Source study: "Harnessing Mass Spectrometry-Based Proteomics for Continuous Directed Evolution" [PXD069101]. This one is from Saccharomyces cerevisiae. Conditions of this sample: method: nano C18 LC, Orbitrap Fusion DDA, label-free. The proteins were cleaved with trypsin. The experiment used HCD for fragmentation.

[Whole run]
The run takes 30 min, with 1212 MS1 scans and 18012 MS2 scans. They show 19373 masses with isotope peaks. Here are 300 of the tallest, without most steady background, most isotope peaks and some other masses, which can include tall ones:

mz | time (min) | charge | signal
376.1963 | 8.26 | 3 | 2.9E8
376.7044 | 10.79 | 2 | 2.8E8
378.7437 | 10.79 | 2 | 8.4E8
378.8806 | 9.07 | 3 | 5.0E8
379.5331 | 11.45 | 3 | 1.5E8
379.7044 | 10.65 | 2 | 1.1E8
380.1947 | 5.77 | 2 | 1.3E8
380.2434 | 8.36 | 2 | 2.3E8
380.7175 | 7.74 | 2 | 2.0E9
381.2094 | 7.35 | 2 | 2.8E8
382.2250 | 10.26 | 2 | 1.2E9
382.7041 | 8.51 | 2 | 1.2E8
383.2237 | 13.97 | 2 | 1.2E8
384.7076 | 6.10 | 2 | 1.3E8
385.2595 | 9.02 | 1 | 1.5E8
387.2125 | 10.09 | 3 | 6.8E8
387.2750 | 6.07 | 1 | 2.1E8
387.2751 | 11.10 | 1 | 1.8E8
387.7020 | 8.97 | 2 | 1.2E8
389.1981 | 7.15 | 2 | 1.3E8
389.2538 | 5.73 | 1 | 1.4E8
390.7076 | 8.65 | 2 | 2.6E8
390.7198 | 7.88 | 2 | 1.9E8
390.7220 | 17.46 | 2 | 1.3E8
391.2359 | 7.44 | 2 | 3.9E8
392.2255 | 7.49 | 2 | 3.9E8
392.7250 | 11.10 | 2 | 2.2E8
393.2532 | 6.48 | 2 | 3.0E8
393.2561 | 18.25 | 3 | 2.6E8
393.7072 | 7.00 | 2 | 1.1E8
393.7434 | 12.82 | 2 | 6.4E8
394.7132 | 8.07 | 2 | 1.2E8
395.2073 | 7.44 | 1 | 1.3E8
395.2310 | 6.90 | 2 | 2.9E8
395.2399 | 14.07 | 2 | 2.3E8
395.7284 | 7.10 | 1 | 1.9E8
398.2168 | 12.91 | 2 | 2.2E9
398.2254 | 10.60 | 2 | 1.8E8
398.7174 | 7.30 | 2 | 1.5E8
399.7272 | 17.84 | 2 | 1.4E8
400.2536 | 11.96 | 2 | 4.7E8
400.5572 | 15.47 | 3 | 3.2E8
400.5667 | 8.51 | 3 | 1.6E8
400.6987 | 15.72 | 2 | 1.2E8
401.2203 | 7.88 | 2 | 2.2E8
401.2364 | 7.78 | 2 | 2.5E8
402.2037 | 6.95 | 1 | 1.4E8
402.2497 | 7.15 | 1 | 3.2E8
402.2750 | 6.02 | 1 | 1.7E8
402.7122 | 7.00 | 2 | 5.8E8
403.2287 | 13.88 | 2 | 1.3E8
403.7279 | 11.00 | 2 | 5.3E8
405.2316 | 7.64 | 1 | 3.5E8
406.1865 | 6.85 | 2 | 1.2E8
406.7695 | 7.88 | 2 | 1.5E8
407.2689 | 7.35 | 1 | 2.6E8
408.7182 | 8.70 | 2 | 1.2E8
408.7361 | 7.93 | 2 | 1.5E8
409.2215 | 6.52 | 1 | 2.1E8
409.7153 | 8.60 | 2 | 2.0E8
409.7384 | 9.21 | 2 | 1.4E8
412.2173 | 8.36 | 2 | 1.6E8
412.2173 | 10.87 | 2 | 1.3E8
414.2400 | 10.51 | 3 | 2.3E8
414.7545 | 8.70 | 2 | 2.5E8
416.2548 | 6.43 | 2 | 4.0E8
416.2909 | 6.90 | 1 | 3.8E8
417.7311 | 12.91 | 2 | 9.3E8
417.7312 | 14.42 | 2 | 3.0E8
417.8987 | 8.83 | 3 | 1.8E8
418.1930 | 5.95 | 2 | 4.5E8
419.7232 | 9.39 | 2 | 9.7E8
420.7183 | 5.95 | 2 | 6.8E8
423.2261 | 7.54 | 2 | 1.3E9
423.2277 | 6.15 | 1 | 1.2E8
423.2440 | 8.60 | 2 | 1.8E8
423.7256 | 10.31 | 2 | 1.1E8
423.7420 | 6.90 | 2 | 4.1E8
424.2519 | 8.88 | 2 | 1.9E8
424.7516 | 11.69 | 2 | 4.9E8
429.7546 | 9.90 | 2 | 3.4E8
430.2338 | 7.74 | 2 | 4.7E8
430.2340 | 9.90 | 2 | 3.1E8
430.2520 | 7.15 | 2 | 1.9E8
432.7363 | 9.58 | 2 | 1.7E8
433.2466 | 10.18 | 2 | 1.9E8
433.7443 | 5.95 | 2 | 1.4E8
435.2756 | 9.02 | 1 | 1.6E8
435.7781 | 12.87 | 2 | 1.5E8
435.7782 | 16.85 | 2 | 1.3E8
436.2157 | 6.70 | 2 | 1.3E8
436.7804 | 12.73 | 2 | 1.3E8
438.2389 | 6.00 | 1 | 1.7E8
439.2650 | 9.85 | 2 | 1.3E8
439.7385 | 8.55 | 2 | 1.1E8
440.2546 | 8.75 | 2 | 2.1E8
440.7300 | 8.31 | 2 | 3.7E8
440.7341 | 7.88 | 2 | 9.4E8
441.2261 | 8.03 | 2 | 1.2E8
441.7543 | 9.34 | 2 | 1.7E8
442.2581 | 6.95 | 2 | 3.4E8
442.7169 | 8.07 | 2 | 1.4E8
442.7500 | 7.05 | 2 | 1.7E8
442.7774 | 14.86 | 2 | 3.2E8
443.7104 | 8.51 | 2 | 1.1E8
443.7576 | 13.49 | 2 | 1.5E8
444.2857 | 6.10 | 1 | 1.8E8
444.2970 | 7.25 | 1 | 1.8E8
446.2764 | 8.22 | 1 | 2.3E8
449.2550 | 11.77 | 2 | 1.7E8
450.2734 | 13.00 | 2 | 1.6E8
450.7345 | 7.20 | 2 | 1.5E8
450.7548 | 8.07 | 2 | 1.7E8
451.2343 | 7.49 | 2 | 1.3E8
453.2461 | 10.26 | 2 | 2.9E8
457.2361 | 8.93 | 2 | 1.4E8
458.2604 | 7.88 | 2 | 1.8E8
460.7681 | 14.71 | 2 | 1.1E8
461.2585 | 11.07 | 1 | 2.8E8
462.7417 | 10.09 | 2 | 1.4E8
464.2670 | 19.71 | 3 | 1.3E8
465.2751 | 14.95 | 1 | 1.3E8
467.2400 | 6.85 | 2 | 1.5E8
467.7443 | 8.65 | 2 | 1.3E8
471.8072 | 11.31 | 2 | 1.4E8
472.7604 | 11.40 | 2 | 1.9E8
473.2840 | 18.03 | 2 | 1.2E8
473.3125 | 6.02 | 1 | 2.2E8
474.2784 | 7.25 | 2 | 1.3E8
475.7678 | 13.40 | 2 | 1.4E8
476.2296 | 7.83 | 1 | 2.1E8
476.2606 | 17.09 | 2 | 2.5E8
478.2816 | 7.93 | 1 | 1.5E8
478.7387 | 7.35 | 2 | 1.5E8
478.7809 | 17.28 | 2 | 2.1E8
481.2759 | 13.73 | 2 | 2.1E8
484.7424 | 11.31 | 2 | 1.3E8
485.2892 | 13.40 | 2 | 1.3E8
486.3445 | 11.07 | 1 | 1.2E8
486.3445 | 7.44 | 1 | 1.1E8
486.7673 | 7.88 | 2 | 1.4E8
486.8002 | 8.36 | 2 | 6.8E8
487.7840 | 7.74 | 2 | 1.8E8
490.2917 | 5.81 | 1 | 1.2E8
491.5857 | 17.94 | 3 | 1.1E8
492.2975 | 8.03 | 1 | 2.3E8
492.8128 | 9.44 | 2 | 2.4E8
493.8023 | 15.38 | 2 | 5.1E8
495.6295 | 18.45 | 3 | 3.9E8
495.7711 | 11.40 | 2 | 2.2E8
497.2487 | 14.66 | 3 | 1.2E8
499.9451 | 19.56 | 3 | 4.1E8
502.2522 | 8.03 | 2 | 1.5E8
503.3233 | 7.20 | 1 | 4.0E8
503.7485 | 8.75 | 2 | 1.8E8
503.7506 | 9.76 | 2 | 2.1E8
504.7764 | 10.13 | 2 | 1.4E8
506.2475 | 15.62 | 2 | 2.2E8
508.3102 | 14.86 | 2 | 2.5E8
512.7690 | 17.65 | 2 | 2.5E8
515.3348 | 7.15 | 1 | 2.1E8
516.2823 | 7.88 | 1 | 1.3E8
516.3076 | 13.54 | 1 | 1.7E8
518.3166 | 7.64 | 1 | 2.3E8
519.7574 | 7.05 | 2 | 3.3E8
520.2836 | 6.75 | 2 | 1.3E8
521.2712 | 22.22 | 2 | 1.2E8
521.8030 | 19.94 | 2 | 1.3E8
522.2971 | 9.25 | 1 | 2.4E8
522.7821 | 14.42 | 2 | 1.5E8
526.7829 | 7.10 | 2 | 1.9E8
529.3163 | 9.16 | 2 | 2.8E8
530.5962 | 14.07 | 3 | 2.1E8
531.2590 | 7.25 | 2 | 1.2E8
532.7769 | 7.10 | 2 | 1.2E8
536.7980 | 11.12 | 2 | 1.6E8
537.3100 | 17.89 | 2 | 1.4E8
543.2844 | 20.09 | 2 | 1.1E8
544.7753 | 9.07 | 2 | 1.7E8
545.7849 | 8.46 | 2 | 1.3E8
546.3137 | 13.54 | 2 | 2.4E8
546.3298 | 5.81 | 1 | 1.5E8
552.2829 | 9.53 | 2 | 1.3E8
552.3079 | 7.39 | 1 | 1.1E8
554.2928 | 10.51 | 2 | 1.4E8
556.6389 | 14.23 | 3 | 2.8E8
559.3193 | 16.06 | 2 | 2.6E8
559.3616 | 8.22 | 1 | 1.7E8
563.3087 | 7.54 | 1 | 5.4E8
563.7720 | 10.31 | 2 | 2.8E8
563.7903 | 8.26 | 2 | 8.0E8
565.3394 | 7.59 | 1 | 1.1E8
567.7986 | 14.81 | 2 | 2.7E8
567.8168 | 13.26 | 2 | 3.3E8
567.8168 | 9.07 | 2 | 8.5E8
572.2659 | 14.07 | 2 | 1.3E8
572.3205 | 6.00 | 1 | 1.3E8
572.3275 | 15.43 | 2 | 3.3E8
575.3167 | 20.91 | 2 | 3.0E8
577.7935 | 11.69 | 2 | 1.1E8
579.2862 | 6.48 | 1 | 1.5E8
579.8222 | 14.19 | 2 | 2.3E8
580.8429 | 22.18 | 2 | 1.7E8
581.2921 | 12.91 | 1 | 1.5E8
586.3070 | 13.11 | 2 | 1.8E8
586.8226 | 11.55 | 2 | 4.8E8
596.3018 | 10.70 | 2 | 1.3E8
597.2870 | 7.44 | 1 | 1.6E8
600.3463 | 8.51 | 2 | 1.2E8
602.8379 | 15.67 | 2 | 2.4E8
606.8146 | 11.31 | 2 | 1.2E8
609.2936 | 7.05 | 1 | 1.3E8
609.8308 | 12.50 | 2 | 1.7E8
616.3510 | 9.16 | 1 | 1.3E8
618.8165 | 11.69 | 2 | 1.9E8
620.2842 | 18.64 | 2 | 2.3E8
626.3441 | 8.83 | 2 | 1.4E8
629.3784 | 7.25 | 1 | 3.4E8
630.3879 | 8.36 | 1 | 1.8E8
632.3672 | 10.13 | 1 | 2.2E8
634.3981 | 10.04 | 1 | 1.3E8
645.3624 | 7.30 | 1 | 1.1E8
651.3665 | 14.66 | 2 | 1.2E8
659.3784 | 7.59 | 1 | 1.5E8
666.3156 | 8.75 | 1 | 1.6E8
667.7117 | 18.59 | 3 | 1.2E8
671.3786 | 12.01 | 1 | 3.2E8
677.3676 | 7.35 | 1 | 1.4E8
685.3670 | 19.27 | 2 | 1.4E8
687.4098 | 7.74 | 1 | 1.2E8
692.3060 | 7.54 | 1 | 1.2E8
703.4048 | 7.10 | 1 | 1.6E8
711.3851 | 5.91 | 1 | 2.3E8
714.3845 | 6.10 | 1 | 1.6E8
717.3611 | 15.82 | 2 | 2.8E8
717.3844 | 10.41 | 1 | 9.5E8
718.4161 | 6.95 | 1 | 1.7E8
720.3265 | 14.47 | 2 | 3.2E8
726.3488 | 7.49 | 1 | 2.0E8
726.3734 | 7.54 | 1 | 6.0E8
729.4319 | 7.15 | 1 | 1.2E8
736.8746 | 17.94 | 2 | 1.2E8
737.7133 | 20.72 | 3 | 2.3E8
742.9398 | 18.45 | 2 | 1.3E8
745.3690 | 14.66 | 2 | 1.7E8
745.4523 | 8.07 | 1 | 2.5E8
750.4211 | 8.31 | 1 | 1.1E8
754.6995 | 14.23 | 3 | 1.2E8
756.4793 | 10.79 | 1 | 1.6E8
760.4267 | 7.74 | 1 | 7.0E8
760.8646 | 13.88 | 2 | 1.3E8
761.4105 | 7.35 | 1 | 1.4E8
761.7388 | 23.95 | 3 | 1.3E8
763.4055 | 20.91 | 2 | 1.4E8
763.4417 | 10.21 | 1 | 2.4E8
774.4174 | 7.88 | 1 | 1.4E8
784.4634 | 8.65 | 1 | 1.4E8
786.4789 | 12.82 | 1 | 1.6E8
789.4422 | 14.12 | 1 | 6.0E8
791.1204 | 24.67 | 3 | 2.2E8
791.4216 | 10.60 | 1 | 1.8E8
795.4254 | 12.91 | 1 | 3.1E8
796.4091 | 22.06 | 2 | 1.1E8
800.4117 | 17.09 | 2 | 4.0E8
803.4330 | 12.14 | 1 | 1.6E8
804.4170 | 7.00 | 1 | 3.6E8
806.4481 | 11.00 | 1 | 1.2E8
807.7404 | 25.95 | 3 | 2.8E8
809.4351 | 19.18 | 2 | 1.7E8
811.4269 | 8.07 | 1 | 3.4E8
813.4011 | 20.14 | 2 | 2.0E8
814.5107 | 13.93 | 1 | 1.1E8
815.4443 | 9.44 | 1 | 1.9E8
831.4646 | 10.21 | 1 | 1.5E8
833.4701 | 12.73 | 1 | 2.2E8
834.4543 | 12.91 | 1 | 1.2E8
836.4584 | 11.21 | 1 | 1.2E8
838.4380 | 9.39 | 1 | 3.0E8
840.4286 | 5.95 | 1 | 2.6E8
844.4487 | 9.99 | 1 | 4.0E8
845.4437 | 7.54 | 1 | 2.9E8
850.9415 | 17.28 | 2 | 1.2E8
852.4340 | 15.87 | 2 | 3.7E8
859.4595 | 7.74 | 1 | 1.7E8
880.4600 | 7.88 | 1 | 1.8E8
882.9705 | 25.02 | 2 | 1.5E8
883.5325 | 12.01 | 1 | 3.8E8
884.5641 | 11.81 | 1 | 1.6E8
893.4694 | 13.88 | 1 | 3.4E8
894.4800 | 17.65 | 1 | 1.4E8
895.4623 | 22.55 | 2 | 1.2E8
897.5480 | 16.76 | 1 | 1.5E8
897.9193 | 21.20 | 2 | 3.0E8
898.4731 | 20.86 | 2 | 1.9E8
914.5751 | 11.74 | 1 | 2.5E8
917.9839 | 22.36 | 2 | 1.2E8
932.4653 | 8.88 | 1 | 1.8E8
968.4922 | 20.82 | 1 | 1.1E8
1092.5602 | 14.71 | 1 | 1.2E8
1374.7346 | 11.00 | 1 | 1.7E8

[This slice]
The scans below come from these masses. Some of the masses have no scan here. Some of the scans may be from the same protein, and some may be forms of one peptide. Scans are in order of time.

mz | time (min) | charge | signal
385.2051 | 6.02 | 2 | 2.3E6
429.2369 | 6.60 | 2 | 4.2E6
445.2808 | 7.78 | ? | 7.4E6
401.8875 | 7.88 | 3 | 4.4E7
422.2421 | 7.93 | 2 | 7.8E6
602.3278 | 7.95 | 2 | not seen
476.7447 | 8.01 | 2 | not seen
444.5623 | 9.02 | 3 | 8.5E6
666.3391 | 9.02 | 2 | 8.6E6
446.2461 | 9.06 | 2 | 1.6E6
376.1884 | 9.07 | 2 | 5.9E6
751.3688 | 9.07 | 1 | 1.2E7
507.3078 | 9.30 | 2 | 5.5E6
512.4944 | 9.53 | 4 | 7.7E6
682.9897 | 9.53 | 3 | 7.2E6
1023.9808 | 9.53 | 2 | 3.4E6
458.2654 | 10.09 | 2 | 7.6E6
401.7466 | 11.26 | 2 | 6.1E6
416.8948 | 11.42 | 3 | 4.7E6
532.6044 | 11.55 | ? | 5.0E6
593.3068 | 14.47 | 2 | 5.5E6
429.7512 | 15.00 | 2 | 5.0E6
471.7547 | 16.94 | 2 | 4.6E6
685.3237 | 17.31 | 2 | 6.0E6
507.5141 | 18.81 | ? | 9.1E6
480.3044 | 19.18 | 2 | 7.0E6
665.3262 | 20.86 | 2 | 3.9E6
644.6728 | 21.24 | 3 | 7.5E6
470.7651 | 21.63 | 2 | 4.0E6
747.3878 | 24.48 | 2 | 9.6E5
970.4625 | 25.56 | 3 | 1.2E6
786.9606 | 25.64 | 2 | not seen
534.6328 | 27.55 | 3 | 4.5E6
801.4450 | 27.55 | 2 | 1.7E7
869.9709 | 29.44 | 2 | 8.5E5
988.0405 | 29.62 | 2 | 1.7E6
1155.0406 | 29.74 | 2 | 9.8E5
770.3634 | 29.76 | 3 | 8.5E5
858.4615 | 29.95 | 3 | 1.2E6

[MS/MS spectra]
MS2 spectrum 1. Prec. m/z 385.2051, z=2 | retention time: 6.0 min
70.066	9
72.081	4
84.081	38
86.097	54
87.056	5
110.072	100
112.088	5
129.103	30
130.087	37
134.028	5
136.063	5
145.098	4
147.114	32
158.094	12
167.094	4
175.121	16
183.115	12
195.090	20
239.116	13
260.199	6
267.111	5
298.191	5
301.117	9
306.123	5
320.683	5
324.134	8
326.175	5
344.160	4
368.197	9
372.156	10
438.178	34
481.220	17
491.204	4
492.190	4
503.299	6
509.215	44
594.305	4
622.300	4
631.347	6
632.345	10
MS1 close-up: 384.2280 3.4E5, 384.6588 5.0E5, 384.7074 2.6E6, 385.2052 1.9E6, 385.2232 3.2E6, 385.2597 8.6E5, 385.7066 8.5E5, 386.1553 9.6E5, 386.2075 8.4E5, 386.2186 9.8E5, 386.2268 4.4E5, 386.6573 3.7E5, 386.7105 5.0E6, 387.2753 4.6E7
Putative IDs: {"HGENALK at M+1": 0.85, "HEVTAGR": 0.10}
More than one sequence is compatible with the scan.
Protein: Homocysteine/cysteine synthase (MET17, P06106)
Peak assignments for the first candidate:
147.114,y1
260.199,y2
631.347,y6
195.090,b2
324.134,b3
438.178,b4
509.215,b5
622.300,b6
129.103,y1-H2O
130.087,y1-NH3
306.123,b3-H2O
491.204,b5-H2O
492.190,b5-NH3
167.094,a2
481.220,a5
594.305,a6
301.117,internal-GEN
372.156,internal-GENA
84.081,immonium K-NH3
86.097,immonium L/I
87.056,immonium N
110.072,immonium H
632.345,y6+i

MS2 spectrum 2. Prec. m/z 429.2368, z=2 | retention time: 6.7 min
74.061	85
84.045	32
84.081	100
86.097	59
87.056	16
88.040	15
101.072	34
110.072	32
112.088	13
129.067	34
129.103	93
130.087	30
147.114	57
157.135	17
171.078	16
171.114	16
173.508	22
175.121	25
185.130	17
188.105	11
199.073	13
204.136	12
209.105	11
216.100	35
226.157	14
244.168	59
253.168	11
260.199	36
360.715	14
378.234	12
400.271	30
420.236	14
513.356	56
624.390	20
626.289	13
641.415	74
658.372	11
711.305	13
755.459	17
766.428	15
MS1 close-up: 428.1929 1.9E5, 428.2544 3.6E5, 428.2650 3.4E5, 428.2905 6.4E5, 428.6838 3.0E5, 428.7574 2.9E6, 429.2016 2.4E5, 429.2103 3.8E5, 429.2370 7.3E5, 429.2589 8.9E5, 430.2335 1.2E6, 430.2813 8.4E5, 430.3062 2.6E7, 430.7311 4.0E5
Putative IDs: {"QAANQAVR": 0.90}
Protein: Tricarboxylate transport protein (CTP1, P38152)
Peak assignments:
175.121,y1
658.372,y6
101.072,a1
420.236,prec-H2O^2
84.045,immonium Q-NH3
87.056,immonium N
112.088,immonium R-NH3

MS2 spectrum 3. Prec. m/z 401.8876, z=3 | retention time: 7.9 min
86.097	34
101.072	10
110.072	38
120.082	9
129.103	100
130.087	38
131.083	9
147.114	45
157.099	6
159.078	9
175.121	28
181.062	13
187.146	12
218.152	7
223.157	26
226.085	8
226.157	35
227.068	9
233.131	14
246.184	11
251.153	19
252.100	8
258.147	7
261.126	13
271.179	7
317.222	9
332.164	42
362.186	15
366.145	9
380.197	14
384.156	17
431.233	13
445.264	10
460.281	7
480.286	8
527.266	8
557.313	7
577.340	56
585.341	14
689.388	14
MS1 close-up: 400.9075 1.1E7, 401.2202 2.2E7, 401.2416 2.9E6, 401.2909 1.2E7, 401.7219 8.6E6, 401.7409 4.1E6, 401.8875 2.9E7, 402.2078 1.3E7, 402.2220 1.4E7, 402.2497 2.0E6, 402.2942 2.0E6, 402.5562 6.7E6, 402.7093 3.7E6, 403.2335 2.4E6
Putative IDs: {"QDASPKPYAVK": 0.99}
Protein: Large ribosomal subunit protein eL8A (RPL8A, P17076) (or a close relative)
Peak assignments:
147.114,y1
246.184,y2
317.222,y3
480.286,y4
577.340,y5
445.264,y8^2
129.103,y1-H2O
130.087,y1-NH3
226.085,b2-H2O
227.068,b2-NH3
384.156,b4-H2O
101.072,a1
332.164,internal-PYA
431.233,internal-PYAV
557.313,internal-PKPYA

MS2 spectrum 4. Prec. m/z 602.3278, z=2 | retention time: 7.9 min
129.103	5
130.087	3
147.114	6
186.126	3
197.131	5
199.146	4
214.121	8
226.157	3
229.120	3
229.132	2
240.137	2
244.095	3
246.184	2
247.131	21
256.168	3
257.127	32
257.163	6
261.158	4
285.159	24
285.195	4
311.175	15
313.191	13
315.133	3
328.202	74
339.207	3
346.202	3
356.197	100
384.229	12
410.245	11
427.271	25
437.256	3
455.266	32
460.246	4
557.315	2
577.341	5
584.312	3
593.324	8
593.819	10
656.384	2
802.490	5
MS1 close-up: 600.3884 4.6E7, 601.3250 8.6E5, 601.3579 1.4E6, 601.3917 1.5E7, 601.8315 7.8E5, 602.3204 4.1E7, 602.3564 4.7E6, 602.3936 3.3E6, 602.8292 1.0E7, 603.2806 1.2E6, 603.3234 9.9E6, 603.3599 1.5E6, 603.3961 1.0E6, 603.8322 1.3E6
The same neutral mass as scan 3, at another charge and at about the same time. Recurring here: scan 3's y1, y2 and y5.
Putative IDs: {"QDASPKPYAVK": 0.90}
Protein: Large ribosomal subunit protein eL8A (RPL8A, P17076) (or a close relative)
Peak assignments:
147.114,y1
246.184,y2
577.341,y5
802.490,y7
244.095,b2
315.133,b3
129.103,y1-H2O
130.087,y1-NH3
593.324,prec-H2O^2
593.819,prec-NH3^2

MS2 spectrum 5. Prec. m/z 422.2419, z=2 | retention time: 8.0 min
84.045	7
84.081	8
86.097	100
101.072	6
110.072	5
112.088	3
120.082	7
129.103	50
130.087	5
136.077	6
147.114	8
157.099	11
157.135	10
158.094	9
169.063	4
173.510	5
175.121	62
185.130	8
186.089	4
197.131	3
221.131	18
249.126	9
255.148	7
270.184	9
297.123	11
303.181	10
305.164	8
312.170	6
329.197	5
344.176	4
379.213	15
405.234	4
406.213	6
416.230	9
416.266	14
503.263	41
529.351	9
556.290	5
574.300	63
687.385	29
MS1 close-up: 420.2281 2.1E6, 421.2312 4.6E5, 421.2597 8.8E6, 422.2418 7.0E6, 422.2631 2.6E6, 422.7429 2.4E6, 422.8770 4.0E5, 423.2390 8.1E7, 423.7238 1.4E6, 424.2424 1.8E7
Putative IDs: {"GVIASSGPR": 0.99}
Protein: 3'(2'),5'-bisphosphate nucleotidase (MET22, P32179)
Peak assignments:
175.121,y1
329.197,y3
416.230,y4
503.263,y5
574.300,y6
687.385,y7
157.099,b2
270.184,b3
158.094,y1-NH3
255.148,y2-NH3
312.170,y3-NH3
556.290,y6-H2O
129.103,a2
157.135,internal-IA-CO
185.130,internal-IA
86.097,immonium L/I
112.088,immonium R-NH3

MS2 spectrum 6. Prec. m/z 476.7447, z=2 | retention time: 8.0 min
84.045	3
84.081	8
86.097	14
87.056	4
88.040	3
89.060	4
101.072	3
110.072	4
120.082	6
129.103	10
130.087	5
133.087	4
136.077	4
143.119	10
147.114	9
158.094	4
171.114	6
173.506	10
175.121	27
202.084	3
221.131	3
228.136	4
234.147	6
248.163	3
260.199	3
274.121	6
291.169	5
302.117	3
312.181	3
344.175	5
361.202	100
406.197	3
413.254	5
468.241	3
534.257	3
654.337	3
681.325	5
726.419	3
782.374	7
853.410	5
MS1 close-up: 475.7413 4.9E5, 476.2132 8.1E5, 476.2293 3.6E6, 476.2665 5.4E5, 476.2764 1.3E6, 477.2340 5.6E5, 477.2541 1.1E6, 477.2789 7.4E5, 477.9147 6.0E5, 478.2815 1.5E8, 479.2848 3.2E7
Putative IDs: {"VATFQDGSK": 0.99}
Protein: Rab proteins geranylgeranyltransferase component A (MRS6, P32864)
Peak assignments:
147.114,y1
234.147,y2
291.169,y3
406.197,y4
534.257,y5
681.325,y6
782.374,y7
853.410,y8
171.114,b2
129.103,y1-H2O
130.087,y1-NH3
143.119,a2
84.045,immonium Q-NH3
84.081,immonium K-NH3
88.040,immonium D
101.072,immonium Q
120.082,immonium F

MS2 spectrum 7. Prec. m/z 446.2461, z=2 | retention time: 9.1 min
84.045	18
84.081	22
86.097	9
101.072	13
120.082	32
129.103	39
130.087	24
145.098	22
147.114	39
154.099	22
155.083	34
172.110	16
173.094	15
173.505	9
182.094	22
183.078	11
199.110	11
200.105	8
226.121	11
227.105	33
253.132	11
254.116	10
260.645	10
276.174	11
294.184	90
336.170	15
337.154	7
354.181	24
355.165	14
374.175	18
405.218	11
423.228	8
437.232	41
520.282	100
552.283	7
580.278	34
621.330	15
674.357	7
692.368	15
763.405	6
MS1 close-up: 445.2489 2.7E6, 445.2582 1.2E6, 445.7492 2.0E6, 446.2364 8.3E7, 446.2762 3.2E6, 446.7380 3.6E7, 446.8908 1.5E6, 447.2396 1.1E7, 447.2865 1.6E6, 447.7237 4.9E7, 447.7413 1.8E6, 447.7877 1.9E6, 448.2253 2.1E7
Putative IDs: {"SENITISK": 0.60}
Protein: Peptidyl-prolyl cis-trans isomerase ESS1 (ESS1, P22696), if the peptide is right
Peak assignments:
147.114,y1
129.103,y1-H2O
130.087,y1-NH3
437.232,prec-H2O^2
84.045,immonium E-H2O
84.081,immonium K-NH3
86.097,immonium L/I

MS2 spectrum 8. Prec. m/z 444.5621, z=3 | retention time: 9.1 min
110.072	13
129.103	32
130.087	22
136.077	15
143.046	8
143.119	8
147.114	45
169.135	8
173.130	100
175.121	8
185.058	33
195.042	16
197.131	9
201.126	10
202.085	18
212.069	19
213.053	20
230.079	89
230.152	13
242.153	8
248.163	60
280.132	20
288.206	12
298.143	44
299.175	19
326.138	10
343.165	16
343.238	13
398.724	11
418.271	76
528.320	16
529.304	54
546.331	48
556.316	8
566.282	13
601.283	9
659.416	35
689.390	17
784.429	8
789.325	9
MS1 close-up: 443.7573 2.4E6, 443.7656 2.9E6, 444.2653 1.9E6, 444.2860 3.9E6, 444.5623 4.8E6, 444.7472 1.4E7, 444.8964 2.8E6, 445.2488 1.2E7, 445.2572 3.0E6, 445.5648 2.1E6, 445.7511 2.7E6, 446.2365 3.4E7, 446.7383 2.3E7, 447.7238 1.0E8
Putative IDs: {"SIGDYHSTQPVK": 0.90}
Protein: Phosphoadenosine phosphosulfate reductase (MET16, P18408)
Peak assignments:
147.114,y1
343.238,y3
398.724,y7^2
566.282,y10^2
201.126,b2
129.103,y1-H2O
130.087,y1-NH3
173.130,a2
230.152,a3
110.072,immonium H
136.077,immonium Y

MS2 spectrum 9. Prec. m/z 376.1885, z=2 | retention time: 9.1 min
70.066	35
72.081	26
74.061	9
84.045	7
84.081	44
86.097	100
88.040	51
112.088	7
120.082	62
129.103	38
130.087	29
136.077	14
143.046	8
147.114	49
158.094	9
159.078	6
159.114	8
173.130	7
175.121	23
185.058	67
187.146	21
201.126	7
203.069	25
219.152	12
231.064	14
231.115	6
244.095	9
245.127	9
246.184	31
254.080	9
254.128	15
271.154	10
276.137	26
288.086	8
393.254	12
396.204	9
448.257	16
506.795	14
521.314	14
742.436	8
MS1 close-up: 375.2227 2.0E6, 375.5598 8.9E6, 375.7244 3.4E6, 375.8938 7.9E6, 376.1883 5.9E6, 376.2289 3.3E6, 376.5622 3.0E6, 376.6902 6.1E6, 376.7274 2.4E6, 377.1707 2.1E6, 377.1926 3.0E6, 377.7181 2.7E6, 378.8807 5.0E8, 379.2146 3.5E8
Putative IDs: {"DDGAFVK": 0.99}
Protein: Large ribosomal subunit protein uL16 (RPL10, P41805)
Peak assignments:
147.114,y1
246.184,y2
393.254,y3
521.314,y5
231.064,b2
288.086,b3
129.103,y1-H2O
130.087,y1-NH3
88.040,a1
203.069,a2
244.095,internal-DGA
276.137,internal-GAF
72.081,immonium V
84.081,immonium K-NH3
120.082,immonium F

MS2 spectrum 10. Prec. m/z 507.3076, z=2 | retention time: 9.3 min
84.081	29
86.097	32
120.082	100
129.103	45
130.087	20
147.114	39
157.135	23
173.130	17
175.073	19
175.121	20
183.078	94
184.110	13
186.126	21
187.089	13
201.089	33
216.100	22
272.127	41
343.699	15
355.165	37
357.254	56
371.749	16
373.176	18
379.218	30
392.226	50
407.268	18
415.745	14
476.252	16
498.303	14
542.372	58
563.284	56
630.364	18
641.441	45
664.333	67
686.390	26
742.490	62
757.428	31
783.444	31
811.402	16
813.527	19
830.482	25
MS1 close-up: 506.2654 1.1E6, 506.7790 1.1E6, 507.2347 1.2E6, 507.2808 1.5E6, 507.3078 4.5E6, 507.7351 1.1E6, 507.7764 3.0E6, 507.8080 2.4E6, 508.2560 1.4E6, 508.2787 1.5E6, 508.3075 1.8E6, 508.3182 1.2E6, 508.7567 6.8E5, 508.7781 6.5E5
Putative IDs: {"(+42.01)-SAATVGKPIK": 0.99}
Protein: S-(hydroxymethyl)glutathione dehydrogenase (SFA1, P32771)
Peak assignments:
147.114,y1
357.254,y3
542.372,y5
641.441,y6
742.490,y7
371.749,y7^2
813.527,y8
407.268,y8^2
201.089,b2
272.127,b3
373.176,b4
129.103,y1-H2O
130.087,y1-NH3
183.078,b2-H2O
355.165,b4-H2O
498.303,prec-H2O^2
186.126,internal-GK
84.081,immonium K-NH3
86.097,immonium L/I
Another precursor seems to contribute: DSFTSATER, 2+, precursor 507.24. Ions: y1 175.121, y4 476.252, y5 563.284, y6 664.333, y7 811.402

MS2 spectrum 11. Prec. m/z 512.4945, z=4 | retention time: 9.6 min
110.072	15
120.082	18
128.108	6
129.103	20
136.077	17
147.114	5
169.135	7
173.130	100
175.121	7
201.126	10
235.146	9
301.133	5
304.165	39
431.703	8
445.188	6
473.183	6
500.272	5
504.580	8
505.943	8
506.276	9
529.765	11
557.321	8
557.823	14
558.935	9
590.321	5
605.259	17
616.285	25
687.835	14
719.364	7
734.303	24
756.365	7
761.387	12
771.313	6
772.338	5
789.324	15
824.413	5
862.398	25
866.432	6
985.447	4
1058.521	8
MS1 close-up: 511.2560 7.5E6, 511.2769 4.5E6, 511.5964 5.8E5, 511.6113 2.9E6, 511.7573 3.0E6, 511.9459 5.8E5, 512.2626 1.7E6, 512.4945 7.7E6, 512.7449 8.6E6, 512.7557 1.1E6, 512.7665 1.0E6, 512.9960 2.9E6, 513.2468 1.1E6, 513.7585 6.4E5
Against scan 8, this peptide measures about 715.28 Da heavier. The peaks in common include that scan's b2. Shifted by that mass, divided by the ion's charge: scan 8's y1 to 862.398 (y7 here), y3 to 1058.521 (y9 here), y7^2 to 756.365 (y13^2 here).
Putative IDs: {"SIGDYHSTQPVKEGEDER": 0.99}
Protein: Phosphoadenosine phosphosulfate reductase (MET16, P18408)
Peak assignments:
175.121,y1
304.165,y2
605.259,y5
734.303,y6
862.398,y7
431.703,y7^2
1058.521,y9
529.765,y9^2
687.835,y12^2
756.365,y13^2
504.580,y13^3
558.935,y14^3
616.285,y16^3
201.126,b2
173.130,a2
301.133,internal-YH
473.183,internal-GDYH
110.072,immonium H
136.077,immonium Y

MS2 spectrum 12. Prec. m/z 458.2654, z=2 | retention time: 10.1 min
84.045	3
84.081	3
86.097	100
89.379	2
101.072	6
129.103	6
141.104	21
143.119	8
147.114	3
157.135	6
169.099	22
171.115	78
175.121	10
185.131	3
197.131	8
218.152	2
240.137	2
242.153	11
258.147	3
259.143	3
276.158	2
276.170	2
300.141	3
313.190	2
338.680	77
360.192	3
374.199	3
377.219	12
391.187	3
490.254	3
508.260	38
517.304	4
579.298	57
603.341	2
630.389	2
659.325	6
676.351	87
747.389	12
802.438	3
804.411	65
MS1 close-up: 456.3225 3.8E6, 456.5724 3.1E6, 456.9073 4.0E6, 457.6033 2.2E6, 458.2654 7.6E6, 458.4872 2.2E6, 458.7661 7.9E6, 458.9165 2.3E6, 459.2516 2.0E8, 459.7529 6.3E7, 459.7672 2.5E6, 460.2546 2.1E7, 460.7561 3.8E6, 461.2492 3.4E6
Putative IDs: {"IAQLVDEK": 0.99}
Protein: Glutamine--tRNA ligase (GLN4, P13188)
Peak assignments:
147.114,y1
276.158,y2
391.187,y3
490.254,y4
603.341,y5
802.438,y7
185.131,b2
313.190,b3
129.103,y1-H2O
258.147,y2-H2O
157.135,a2
84.045,immonium E-H2O
84.081,immonium K-NH3
86.097,immonium L/I
101.072,immonium Q

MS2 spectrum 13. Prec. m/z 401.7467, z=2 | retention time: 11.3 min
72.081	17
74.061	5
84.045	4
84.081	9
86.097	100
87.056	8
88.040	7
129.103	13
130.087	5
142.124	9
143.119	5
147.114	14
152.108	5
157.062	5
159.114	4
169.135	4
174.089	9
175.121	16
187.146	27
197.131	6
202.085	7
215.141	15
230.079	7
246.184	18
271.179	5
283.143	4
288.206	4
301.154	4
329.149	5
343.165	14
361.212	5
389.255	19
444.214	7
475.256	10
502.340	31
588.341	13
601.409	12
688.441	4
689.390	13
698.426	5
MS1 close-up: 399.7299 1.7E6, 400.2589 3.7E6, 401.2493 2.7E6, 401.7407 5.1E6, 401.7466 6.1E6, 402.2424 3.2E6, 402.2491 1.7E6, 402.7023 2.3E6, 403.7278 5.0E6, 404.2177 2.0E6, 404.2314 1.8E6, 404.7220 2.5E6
Putative IDs: {"NSVITIR": 0.99}
Protein: Altered inheritance rate of mitochondria protein 29 (AIM29, P36154)
Peak assignments:
175.121,y1
288.206,y2
389.255,y3
502.340,y4
601.409,y5
688.441,y6
202.085,b2
301.154,b3
271.179,y2-NH3
283.143,b3-H2O
87.056,a1
174.089,a2
72.081,immonium V
74.061,immonium T
86.097,immonium L/I
Another precursor seems to contribute: LTINDVK, 2+, precursor 401.74. Ions: y1 147.114, b2 215.141, y2 246.184, y3 361.212, y4 475.256, y5 588.341, y6 689.390

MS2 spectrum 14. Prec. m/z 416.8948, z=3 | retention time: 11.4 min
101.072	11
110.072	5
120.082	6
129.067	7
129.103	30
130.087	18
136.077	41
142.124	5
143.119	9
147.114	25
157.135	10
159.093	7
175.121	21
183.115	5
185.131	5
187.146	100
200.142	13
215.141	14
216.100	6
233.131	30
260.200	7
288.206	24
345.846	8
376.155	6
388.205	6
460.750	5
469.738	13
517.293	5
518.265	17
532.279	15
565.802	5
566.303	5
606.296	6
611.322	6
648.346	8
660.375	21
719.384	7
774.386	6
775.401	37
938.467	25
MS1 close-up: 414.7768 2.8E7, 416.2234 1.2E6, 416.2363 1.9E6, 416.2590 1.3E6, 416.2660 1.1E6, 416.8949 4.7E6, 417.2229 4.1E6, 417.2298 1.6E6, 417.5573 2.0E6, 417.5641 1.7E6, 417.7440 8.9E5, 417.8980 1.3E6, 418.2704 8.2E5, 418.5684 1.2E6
Putative IDs: {"TNLDRPEYLK": 0.85}
Protein: Large ribosomal subunit protein uL16 (RPL10, P41805)
Peak assignments:
147.114,y1
260.200,y2
460.750,y7^2
517.293,y8^2
216.100,b2
129.103,y1-H2O
130.087,y1-NH3
565.802,y9-NH3^2
136.077,immonium Y
566.303,y9-NH3^2+i

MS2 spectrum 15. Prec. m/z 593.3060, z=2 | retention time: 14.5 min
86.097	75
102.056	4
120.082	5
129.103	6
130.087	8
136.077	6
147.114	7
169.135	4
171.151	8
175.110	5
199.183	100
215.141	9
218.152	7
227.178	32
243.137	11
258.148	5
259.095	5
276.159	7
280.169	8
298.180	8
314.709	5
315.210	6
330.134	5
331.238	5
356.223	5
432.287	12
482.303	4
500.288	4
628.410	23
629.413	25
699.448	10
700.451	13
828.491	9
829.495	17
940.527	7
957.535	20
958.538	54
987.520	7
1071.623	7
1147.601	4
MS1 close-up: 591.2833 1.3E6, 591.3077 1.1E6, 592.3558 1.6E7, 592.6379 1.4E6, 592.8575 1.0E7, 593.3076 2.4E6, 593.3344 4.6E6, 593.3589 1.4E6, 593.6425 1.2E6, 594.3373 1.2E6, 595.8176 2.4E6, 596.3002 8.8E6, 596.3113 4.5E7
Putative IDs: {"KYGDFLWEK": 0.25}
Protein: Phosphoadenosine phosphosulfate reductase (MET16, P18408), if the peptide is right
Peak assignments:
147.114,y1
276.159,y2
129.103,y1-H2O
130.087,y1-NH3
258.148,y2-H2O
86.097,immonium L/I
102.056,immonium E
120.082,immonium F
136.077,immonium Y

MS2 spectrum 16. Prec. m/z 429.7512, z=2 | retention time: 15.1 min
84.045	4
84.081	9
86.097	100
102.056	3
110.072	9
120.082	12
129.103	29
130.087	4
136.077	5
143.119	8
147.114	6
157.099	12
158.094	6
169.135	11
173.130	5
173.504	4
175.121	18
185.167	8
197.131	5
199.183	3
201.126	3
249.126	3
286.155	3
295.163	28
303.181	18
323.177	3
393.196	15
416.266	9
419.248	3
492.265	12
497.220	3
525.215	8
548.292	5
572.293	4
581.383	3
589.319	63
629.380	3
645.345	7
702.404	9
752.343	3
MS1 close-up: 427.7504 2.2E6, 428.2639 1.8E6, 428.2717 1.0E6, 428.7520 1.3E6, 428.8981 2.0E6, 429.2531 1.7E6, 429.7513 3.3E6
Putative IDs: {"GVLPVSMR": 0.99}
Protein: Tricarboxylate transport protein (CTP1, P38152)
Peak assignments:
175.121,y1
393.196,y3
492.265,y4
589.319,y5
295.163,y5^2
702.404,y6
157.099,b2
158.094,y1-NH3
572.293,y5-NH3
286.155,y5-H2O^2
129.103,a2
169.135,internal-PV-CO
197.131,internal-PV
86.097,immonium L/I

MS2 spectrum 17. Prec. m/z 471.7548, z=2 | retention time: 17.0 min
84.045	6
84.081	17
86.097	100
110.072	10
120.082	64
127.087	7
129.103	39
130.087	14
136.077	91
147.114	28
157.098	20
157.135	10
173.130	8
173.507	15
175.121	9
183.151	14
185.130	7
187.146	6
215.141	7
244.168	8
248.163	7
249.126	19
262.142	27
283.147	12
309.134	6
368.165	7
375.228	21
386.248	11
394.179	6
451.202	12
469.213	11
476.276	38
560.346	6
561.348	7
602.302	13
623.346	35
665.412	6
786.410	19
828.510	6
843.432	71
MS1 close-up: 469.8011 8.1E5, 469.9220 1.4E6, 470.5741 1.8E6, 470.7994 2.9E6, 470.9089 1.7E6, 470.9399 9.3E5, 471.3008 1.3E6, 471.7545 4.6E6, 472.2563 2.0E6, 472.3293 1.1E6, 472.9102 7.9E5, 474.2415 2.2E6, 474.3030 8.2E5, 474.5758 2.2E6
Putative IDs: {"VGYFTLDK": 0.99}
Protein: Glutamine--tRNA ligase (GLN4, P13188)
Peak assignments:
147.114,y1
262.142,y2
375.228,y3
476.276,y4
623.346,y5
786.410,y6
843.432,y7
157.098,b2
130.087,y1-NH3
129.103,a2
187.146,internal-TL-CO
215.141,internal-TL
249.126,internal-FT
368.165,internal-GYF
469.213,internal-GYFT
84.081,immonium K-NH3
86.097,immonium L/I
120.082,immonium F
136.077,immonium Y

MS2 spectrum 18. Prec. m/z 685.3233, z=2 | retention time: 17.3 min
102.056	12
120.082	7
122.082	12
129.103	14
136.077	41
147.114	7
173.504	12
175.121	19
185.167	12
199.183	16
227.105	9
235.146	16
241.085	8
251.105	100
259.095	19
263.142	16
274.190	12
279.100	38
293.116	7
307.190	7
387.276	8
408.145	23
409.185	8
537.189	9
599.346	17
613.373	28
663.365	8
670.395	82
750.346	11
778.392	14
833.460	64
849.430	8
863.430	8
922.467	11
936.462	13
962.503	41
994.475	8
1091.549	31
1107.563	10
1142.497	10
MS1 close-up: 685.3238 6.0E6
Putative IDs: {"DYEEYGPEIVR": 0.99}
Protein: Actin-related protein 3 (ARP3, P47117)
Peak assignments:
175.121,y1
274.190,y2
387.276,y3
613.373,y5
307.190,y5^2
670.395,y6
833.460,y7
962.503,y8
1091.549,y9
279.100,b2
408.145,b3
537.189,b4
251.105,a2
227.105,internal-PE
241.085,internal-EE-H2O
259.095,internal-EE
293.116,internal-YE
102.056,immonium E
136.077,immonium Y

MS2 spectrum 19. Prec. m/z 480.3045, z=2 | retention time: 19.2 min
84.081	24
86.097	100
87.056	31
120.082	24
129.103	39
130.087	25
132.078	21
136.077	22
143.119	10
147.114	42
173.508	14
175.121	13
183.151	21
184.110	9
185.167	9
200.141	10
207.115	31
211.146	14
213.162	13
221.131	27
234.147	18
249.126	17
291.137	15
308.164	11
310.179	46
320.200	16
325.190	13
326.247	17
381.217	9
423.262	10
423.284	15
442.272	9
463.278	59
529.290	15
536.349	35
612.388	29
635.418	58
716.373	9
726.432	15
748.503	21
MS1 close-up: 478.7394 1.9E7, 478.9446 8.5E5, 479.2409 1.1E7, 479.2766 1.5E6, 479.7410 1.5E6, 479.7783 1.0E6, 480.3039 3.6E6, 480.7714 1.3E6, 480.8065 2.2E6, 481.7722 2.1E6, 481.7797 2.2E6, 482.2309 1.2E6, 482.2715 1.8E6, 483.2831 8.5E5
Putative IDs: {"NPLVLIYK": 0.99}
Protein: Tricarboxylate transport protein (CTP1, P38152)
Peak assignments:
147.114,y1
310.179,y2
423.262,y3
536.349,y4
635.418,y5
748.503,y6
423.284,y7^2
325.190,b3
129.103,y1-H2O
130.087,y1-NH3
308.164,b3-NH3
87.056,a1
184.110,a2
183.151,internal-PL-CO
185.167,internal-LV-CO
211.146,internal-PL
213.162,internal-LV
326.247,internal-LVL
84.081,immonium K-NH3
86.097,immonium L/I
136.077,immonium Y

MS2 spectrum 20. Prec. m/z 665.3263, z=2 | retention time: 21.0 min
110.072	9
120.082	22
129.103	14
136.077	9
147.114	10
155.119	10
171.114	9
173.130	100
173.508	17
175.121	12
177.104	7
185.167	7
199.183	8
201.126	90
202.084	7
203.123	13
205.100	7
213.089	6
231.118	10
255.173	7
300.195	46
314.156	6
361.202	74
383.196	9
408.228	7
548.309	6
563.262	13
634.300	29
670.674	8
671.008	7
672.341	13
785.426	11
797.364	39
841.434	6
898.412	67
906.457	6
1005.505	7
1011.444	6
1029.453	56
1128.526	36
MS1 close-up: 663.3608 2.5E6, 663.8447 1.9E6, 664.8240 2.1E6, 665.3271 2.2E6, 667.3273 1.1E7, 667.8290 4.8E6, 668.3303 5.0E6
Putative IDs: {"NSDDLITYFNK": 0.90}
Protein: Increased recombination centers protein 21 (IRC21, Q04772)
Peak assignments:
147.114,y1
408.228,y3
672.341,y5
785.426,y6
202.084,b2
129.103,y1-H2O
120.082,immonium F
136.077,immonium Y

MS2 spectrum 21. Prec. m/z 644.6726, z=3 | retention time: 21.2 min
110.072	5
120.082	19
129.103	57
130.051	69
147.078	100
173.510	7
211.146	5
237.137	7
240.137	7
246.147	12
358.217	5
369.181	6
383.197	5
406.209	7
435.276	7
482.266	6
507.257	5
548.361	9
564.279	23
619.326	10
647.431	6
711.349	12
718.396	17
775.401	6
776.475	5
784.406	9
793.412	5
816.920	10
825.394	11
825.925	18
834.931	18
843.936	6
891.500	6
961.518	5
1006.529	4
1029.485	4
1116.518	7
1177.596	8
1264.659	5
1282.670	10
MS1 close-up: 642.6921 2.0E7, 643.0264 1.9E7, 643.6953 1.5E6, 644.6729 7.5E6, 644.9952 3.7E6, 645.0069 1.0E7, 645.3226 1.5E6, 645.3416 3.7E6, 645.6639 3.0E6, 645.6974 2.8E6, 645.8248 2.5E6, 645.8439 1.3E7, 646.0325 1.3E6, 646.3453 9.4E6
Putative IDs: {"EEKPLFLVFHGGSGSTVQ": 0.25}
Protein: Fructose-bisphosphate aldolase (FBA1, P14540), if the peptide is right
Peak assignments:
147.078,y1
246.147,y2
793.412,b15^2
843.936,b16^2
130.051,y1-NH3
369.181,b3-H2O
784.406,b15-H2O^2
834.931,b16-H2O^2
211.146,internal-PL
110.072,immonium H
120.082,immonium F

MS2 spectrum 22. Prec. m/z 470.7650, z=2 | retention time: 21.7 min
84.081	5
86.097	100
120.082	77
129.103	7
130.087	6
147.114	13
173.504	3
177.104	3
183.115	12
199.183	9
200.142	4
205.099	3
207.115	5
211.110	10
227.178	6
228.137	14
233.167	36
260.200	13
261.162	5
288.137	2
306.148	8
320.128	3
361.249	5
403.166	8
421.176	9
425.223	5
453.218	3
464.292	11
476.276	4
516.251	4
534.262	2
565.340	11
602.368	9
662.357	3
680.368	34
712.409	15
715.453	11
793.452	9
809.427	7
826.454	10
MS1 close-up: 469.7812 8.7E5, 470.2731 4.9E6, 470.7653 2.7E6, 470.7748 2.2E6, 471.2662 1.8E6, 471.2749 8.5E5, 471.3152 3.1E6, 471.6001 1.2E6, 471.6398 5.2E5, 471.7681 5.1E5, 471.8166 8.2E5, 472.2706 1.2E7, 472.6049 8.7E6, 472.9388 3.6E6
Putative IDs: {"FLGFDTIK": 0.99}
Protein: Tricarboxylate transport protein (CTP1, P38152)
Peak assignments:
147.114,y1
260.200,y2
361.249,y3
476.276,y4
680.368,y6
793.452,y7
261.162,b2
129.103,y1-H2O
130.087,y1-NH3
662.357,y6-H2O
233.167,a2
177.104,internal-GF-CO
205.099,internal-GF
320.128,internal-GFD
421.176,internal-GFDT
84.081,immonium K-NH3
86.097,immonium L/I
120.082,immonium F
Another precursor seems to contribute: LNFTGFIK, 2+, precursor 470.27. Ions: b2 228.137, y4 464.292, y5 565.340, y6 712.409, y7 826.454

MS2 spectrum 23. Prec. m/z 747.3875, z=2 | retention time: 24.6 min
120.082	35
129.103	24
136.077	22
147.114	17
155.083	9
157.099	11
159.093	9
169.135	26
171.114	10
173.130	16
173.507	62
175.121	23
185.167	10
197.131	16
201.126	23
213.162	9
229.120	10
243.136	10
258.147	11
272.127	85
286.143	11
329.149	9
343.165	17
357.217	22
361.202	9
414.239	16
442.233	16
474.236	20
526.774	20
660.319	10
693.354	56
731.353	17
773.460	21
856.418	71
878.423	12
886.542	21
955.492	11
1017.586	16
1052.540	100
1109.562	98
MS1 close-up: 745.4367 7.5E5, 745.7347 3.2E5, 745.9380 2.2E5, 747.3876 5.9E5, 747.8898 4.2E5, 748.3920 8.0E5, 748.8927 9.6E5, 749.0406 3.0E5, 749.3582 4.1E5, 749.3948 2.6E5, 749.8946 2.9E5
Putative IDs: {"VGDLGPVYGFQWR": 0.99}
Protein: Thymidylate synthase (CDC21, P06785)
Peak assignments:
175.121,y1
361.202,y2
693.354,y5
856.418,y6
955.492,y7
1052.540,y8
526.774,y8^2
1109.562,y9
157.099,b2
272.127,b3
442.233,b5
129.103,a2
414.239,a5
155.083,internal-GP
169.135,internal-PV-CO
171.114,internal-LG
197.131,internal-PV
201.126,internal-DL-CO
229.120,internal-DL
286.143,internal-GDL
343.165,internal-GDLG
120.082,immonium F
136.077,immonium Y
159.093,immonium W

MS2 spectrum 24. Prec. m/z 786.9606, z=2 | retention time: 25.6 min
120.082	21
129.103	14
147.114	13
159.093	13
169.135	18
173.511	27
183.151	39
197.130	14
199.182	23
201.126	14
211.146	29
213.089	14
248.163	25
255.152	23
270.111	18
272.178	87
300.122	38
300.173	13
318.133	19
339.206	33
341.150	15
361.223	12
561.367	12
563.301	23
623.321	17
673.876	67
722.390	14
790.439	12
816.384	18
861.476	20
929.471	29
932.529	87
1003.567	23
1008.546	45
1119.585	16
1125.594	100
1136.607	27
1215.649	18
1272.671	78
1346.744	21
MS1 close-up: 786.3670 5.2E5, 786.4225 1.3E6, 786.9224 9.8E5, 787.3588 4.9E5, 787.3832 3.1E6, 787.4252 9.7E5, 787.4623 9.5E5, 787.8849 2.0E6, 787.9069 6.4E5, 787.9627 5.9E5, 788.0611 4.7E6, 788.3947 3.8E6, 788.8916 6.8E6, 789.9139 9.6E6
Putative IDs: {"ILPLQFANDSLITK": 0.99}
Protein: Glycerophosphocholine phosphodiesterase GDE1 (GDE1, Q02979)
Peak assignments:
147.114,y1
248.163,y2
561.367,y5
790.439,y7
861.476,y8
1008.546,y9
1136.607,y10
1346.744,y12
673.876,y12^2
129.103,y1-H2O
1119.585,y10-NH3
199.182,a2
339.206,internal-PLQ
120.082,immonium F

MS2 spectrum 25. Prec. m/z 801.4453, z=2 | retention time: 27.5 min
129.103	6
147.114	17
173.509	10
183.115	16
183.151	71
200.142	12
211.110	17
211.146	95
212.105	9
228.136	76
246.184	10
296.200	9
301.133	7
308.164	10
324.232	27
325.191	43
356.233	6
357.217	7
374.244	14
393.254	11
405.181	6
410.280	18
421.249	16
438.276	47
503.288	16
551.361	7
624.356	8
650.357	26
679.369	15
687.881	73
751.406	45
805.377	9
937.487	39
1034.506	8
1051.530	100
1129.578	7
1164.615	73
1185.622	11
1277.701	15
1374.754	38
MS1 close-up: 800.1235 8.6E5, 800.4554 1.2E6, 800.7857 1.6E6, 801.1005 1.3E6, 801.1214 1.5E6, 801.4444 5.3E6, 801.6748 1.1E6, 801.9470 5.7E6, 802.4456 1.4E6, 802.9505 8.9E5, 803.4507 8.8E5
Putative IDs: {"INPLINWTFEQVK": 0.99}
Protein: Phosphoadenosine phosphosulfate reductase (MET16, P18408)
Peak assignments:
147.114,y1
246.184,y2
374.244,y3
503.288,y4
650.357,y5
751.406,y6
937.487,y7
1051.530,y8
1164.615,y9
1277.701,y10
1374.754,y11
687.881,y11^2
228.136,b2
325.191,b3
438.276,b4
551.361,b5
129.103,y1-H2O
356.233,y3-H2O
357.217,y3-NH3
1034.506,y8-NH3
679.369,y11-NH3^2
211.110,b2-NH3
308.164,b3-NH3
421.249,b4-NH3
200.142,a2
410.280,a4
183.151,internal-PL-CO
211.146,internal-PL
212.105,internal-NP
301.133,internal-NW
324.232,internal-PLI
405.181,internal-FEQ
624.356,internal-PLINW

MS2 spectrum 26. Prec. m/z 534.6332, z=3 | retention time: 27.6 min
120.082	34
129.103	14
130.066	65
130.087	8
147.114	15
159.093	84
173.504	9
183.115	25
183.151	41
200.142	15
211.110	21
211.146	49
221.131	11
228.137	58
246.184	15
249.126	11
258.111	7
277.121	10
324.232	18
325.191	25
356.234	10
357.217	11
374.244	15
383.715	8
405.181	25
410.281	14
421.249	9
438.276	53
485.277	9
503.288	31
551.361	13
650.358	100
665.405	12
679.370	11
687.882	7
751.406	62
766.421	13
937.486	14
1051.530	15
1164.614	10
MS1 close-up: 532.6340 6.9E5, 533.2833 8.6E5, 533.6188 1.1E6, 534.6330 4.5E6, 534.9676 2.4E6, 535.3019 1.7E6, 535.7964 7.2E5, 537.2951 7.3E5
The same neutral mass as scan 25, in a different charge state and at about the same time. Shared peaks include that scan's y3, y4, y5, y6, y7, y8, y9 and y11^2.
Putative IDs: {"INPLINWTFEQVK": 0.99}
Protein: Phosphoadenosine phosphosulfate reductase (MET16, P18408)
Peak assignments:
147.114,y1
246.184,y2
374.244,y3
503.288,y4
650.358,y5
751.406,y6
937.486,y7
1051.530,y8
1164.614,y9
687.882,y11^2
228.137,b2
325.191,b3
438.276,b4
551.361,b5
665.405,b6
129.103,y1-H2O
130.087,y1-NH3
356.234,y3-H2O
357.217,y3-NH3
485.277,y4-H2O
679.370,y11-NH3^2
211.110,b2-NH3
421.249,b4-NH3
200.142,a2
410.281,a4
183.151,internal-PL-CO
211.146,internal-PL
221.131,internal-TF-CO
249.126,internal-TF
258.111,internal-EQ
277.121,internal-FE
324.232,internal-PLI
405.181,internal-FEQ
120.082,immonium F
159.093,immonium W

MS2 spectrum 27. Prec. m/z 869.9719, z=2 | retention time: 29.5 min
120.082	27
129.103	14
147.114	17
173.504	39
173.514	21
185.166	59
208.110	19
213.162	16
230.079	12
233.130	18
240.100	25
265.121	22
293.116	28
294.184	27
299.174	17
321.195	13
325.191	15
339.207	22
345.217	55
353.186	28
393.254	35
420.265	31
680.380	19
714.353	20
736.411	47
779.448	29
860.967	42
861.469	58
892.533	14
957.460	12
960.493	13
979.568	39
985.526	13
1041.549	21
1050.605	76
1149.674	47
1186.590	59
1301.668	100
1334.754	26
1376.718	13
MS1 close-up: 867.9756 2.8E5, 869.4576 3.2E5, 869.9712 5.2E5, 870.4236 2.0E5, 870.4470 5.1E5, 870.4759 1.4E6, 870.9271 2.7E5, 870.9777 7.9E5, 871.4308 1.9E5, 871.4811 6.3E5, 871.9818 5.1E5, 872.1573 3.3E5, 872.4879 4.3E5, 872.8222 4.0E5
Putative IDs: {"QPLVPYSFAPFFPTK": 0.90}
Protein: Protein translocation protein SEC63 (SEC63, P14906)
Peak assignments:
147.114,y1
345.217,y3
736.411,y6
1041.549,y9
1301.668,y11
339.207,b3
129.103,y1-H2O
208.110,b2-H2O
321.195,b3-H2O
420.265,b4-H2O
680.380,b6-H2O
985.526,b9-H2O
1376.718,b12-H2O
860.967,prec-H2O^2
185.166,internal-LV-CO
213.162,internal-LV
120.082,immonium F
861.469,prec-H2O^2+i
Another precursor seems to contribute: EYLGQVASIVATIGYR, 2+, precursor 870.48. Ions: b2 293.116, y7 779.448, y8 892.533, y9 979.568, y10 1050.605, y11 1149.674, y13 1334.754

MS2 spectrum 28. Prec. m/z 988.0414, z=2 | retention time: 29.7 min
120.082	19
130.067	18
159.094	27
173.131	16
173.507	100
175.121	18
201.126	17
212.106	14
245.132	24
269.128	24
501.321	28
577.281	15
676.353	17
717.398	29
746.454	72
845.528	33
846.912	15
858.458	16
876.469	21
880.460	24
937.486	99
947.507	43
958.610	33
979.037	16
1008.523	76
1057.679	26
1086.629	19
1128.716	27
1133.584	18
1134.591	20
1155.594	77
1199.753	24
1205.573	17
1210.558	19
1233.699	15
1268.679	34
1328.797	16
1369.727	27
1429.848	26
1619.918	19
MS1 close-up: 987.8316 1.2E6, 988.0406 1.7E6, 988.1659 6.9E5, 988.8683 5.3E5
Putative IDs: {"AGASAGMTEAAVIVPFELIK": 0.90}
Protein: Mitochondrial 2-oxodicarboxylate carrier 2 (ODC2, Q99297)
Peak assignments:
746.454,y6
845.528,y7
958.610,y8
1057.679,y9
1128.716,y10
1199.753,y11
1328.797,y12
1429.848,y13
269.128,b4-H2O
979.037,prec-H2O^2
120.082,immonium F

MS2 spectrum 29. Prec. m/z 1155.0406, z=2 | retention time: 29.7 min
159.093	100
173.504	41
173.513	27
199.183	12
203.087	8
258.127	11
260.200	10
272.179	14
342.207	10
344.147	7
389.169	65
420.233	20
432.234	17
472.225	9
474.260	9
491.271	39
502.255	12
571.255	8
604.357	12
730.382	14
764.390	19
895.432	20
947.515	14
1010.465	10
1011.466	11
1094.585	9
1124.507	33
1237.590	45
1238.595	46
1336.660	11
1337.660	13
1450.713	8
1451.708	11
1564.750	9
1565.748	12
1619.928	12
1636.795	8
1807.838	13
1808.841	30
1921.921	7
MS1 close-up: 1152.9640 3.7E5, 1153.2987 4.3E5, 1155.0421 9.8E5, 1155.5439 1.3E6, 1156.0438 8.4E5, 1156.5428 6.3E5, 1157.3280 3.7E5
Putative IDs: {"MAWIGDANNVINDMC(+57.02)IAC(+57.02)LK": 0.99}
Protein: Ornithine carbamoyltransferase (ARG3, P05150)
Peak assignments:
260.200,y2
420.233,y3
491.271,y4
604.357,y5
764.390,y6
895.432,y7
1010.465,y8
1124.507,y9
1237.590,y10
1336.660,y11
1450.713,y12
1564.750,y13
1807.838,y16
203.087,b2
389.169,b3
502.255,b4
474.260,a4
258.127,internal-AW
472.225,internal-WIGD
159.093,immonium W
1011.466,y8+i
1238.595,y10+i
1337.660,y11+i
1451.708,y12+i
1565.748,y13+i

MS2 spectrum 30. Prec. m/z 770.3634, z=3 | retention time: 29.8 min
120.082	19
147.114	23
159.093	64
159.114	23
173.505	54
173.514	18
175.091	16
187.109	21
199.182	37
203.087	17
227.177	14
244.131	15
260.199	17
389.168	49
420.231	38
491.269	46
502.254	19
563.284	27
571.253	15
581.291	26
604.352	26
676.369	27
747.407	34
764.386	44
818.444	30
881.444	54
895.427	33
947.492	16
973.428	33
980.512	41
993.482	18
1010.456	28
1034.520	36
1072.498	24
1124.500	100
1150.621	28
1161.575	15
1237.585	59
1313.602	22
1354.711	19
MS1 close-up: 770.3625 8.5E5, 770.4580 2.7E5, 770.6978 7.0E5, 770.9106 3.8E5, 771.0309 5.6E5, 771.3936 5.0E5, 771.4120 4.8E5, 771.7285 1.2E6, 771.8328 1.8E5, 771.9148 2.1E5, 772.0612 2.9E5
The same neutral mass as scan 29, at another charge and at about the same time. Recurring here: that scan's y3, y4, y5, y6, y7, y8, y9 and y10.
Putative IDs: {"MAWIGDANNVINDMC(+57.02)IAC(+57.02)LK": 0.99}
Protein: Ornithine carbamoyltransferase (ARG3, P05150)
Peak assignments:
147.114,y1
260.199,y2
420.231,y3
491.269,y4
604.352,y5
764.386,y6
895.427,y7
1010.456,y8
1124.500,y9
1237.585,y10
203.087,b2
389.168,b3
502.254,b4
973.428,b9
1072.498,b10
175.091,a2
159.093,immonium W

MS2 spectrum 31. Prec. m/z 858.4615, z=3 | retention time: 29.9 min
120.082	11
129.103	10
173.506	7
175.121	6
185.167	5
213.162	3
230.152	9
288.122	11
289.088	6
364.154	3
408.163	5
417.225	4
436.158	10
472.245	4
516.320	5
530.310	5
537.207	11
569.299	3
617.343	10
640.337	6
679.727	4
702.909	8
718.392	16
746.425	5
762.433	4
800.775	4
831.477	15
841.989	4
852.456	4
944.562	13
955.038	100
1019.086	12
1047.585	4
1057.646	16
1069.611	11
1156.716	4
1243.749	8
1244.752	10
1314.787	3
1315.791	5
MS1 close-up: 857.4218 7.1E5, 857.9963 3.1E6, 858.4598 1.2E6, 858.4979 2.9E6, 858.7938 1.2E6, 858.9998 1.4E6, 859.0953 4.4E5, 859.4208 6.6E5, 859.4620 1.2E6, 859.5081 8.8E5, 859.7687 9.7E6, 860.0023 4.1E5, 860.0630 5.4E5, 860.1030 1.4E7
Putative IDs: {"(+42.01)-MDFTKPETVLNLQNIRDELVR": 0.90}
Protein: Chorismate mutase (ARO7, P32178)
Peak assignments:
175.121,y1
516.320,y4
841.989,y14^2
955.038,y16^2
1019.086,y17^2
1069.611,y18^2
762.433,y19^3
800.775,y20^3
289.088,b2
436.158,b3
537.207,b4
408.163,a3
852.456,prec-H2O^3
185.167,internal-VL-CO
213.162,internal-VL
230.152,internal-TK
364.154,internal-DFT
120.082,immonium F

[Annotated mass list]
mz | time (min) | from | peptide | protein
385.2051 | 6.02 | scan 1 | HGENALK at M+1 | MET17
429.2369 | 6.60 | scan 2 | QAANQAVR | CTP1
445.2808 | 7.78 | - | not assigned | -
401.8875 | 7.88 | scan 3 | QDASPKPYAVK | RPL8A (or a close relative)
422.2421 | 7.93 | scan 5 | GVIASSGPR | MET22
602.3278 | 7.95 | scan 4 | QDASPKPYAVK | RPL8A (or a close relative)
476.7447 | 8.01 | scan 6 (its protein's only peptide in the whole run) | VATFQDGSK | MRS6 (rests on one peptide)
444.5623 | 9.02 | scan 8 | SIGDYHSTQPVK | MET16
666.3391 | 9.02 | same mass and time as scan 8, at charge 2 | SIGDYHSTQPVK | MET16
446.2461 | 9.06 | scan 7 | SENITISK (uncertain) | ESS1, if the peptide is right
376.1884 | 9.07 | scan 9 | DDGAFVK | RPL10
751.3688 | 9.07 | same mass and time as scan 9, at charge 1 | DDGAFVK | RPL10
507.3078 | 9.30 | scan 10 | (+42.01)-SAATVGKPIK | SFA1
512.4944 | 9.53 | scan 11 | SIGDYHSTQPVKEGEDER | MET16
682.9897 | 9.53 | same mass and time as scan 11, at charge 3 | SIGDYHSTQPVKEGEDER | MET16
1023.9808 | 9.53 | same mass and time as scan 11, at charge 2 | SIGDYHSTQPVKEGEDER | MET16
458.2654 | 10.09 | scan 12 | IAQLVDEK | GLN4
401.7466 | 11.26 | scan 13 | NSVITIR | AIM29
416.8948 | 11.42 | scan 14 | TNLDRPEYLK | RPL10
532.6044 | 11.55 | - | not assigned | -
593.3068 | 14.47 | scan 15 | KYGDFLWEK (only a guess) | MET16, if the peptide is right
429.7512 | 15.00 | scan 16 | GVLPVSMR | CTP1
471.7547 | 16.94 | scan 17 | VGYFTLDK | GLN4
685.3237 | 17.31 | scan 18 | DYEEYGPEIVR | ARP3
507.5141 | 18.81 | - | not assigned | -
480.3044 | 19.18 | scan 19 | NPLVLIYK | CTP1
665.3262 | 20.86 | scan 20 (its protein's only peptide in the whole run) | NSDDLITYFNK | IRC21 (rests on one peptide)
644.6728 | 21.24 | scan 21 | EEKPLFLVFHGGSGSTVQ (only a guess) | FBA1, if the peptide is right
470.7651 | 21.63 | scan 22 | FLGFDTIK | CTP1
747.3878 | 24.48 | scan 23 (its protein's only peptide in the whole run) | VGDLGPVYGFQWR | CDC21 (rests on one peptide)
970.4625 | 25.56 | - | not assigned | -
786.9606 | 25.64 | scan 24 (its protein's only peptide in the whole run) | ILPLQFANDSLITK | GDE1 (rests on one peptide)
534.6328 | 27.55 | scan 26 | INPLINWTFEQVK | MET16
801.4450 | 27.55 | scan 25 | INPLINWTFEQVK | MET16
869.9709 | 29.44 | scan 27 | QPLVPYSFAPFFPTK | SEC63
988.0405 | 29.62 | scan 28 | AGASAGMTEAAVIVPFELIK | ODC2
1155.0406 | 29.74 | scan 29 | MAWIGDANNVINDMC(+57.02)IAC(+57.02)LK | ARG3
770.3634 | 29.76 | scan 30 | MAWIGDANNVINDMC(+57.02)IAC(+57.02)LK | ARG3
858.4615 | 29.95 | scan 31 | (+42.01)-MDFTKPETVLNLQNIRDELVR | ARO7

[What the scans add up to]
- Scans 2, 16, 19 and 22: 4 peptides of Tricarboxylate transport protein (CTP1, P38152). These scans cover residues 52-59, 88-95 and 174-189 of its 299 residues.
- Scans 8, 11, 25 and 26: 3 peptides of Phosphoadenosine phosphosulfate reductase (MET16, P18408). These scans cover residues 184-196 and 216-233 of its 261 residues. Scan 15 may belong here too.
- Scans 9 and 14: 2 peptides of Large ribosomal subunit protein uL16 (RPL10, P41805). These scans cover residues 174-183 and 192-198 of its 221 residues.
- Scans 12 and 17: 2 peptides of Glutamine--tRNA ligase (GLN4, P13188). These scans cover residues 501-508 and 781-788 of its 809 residues.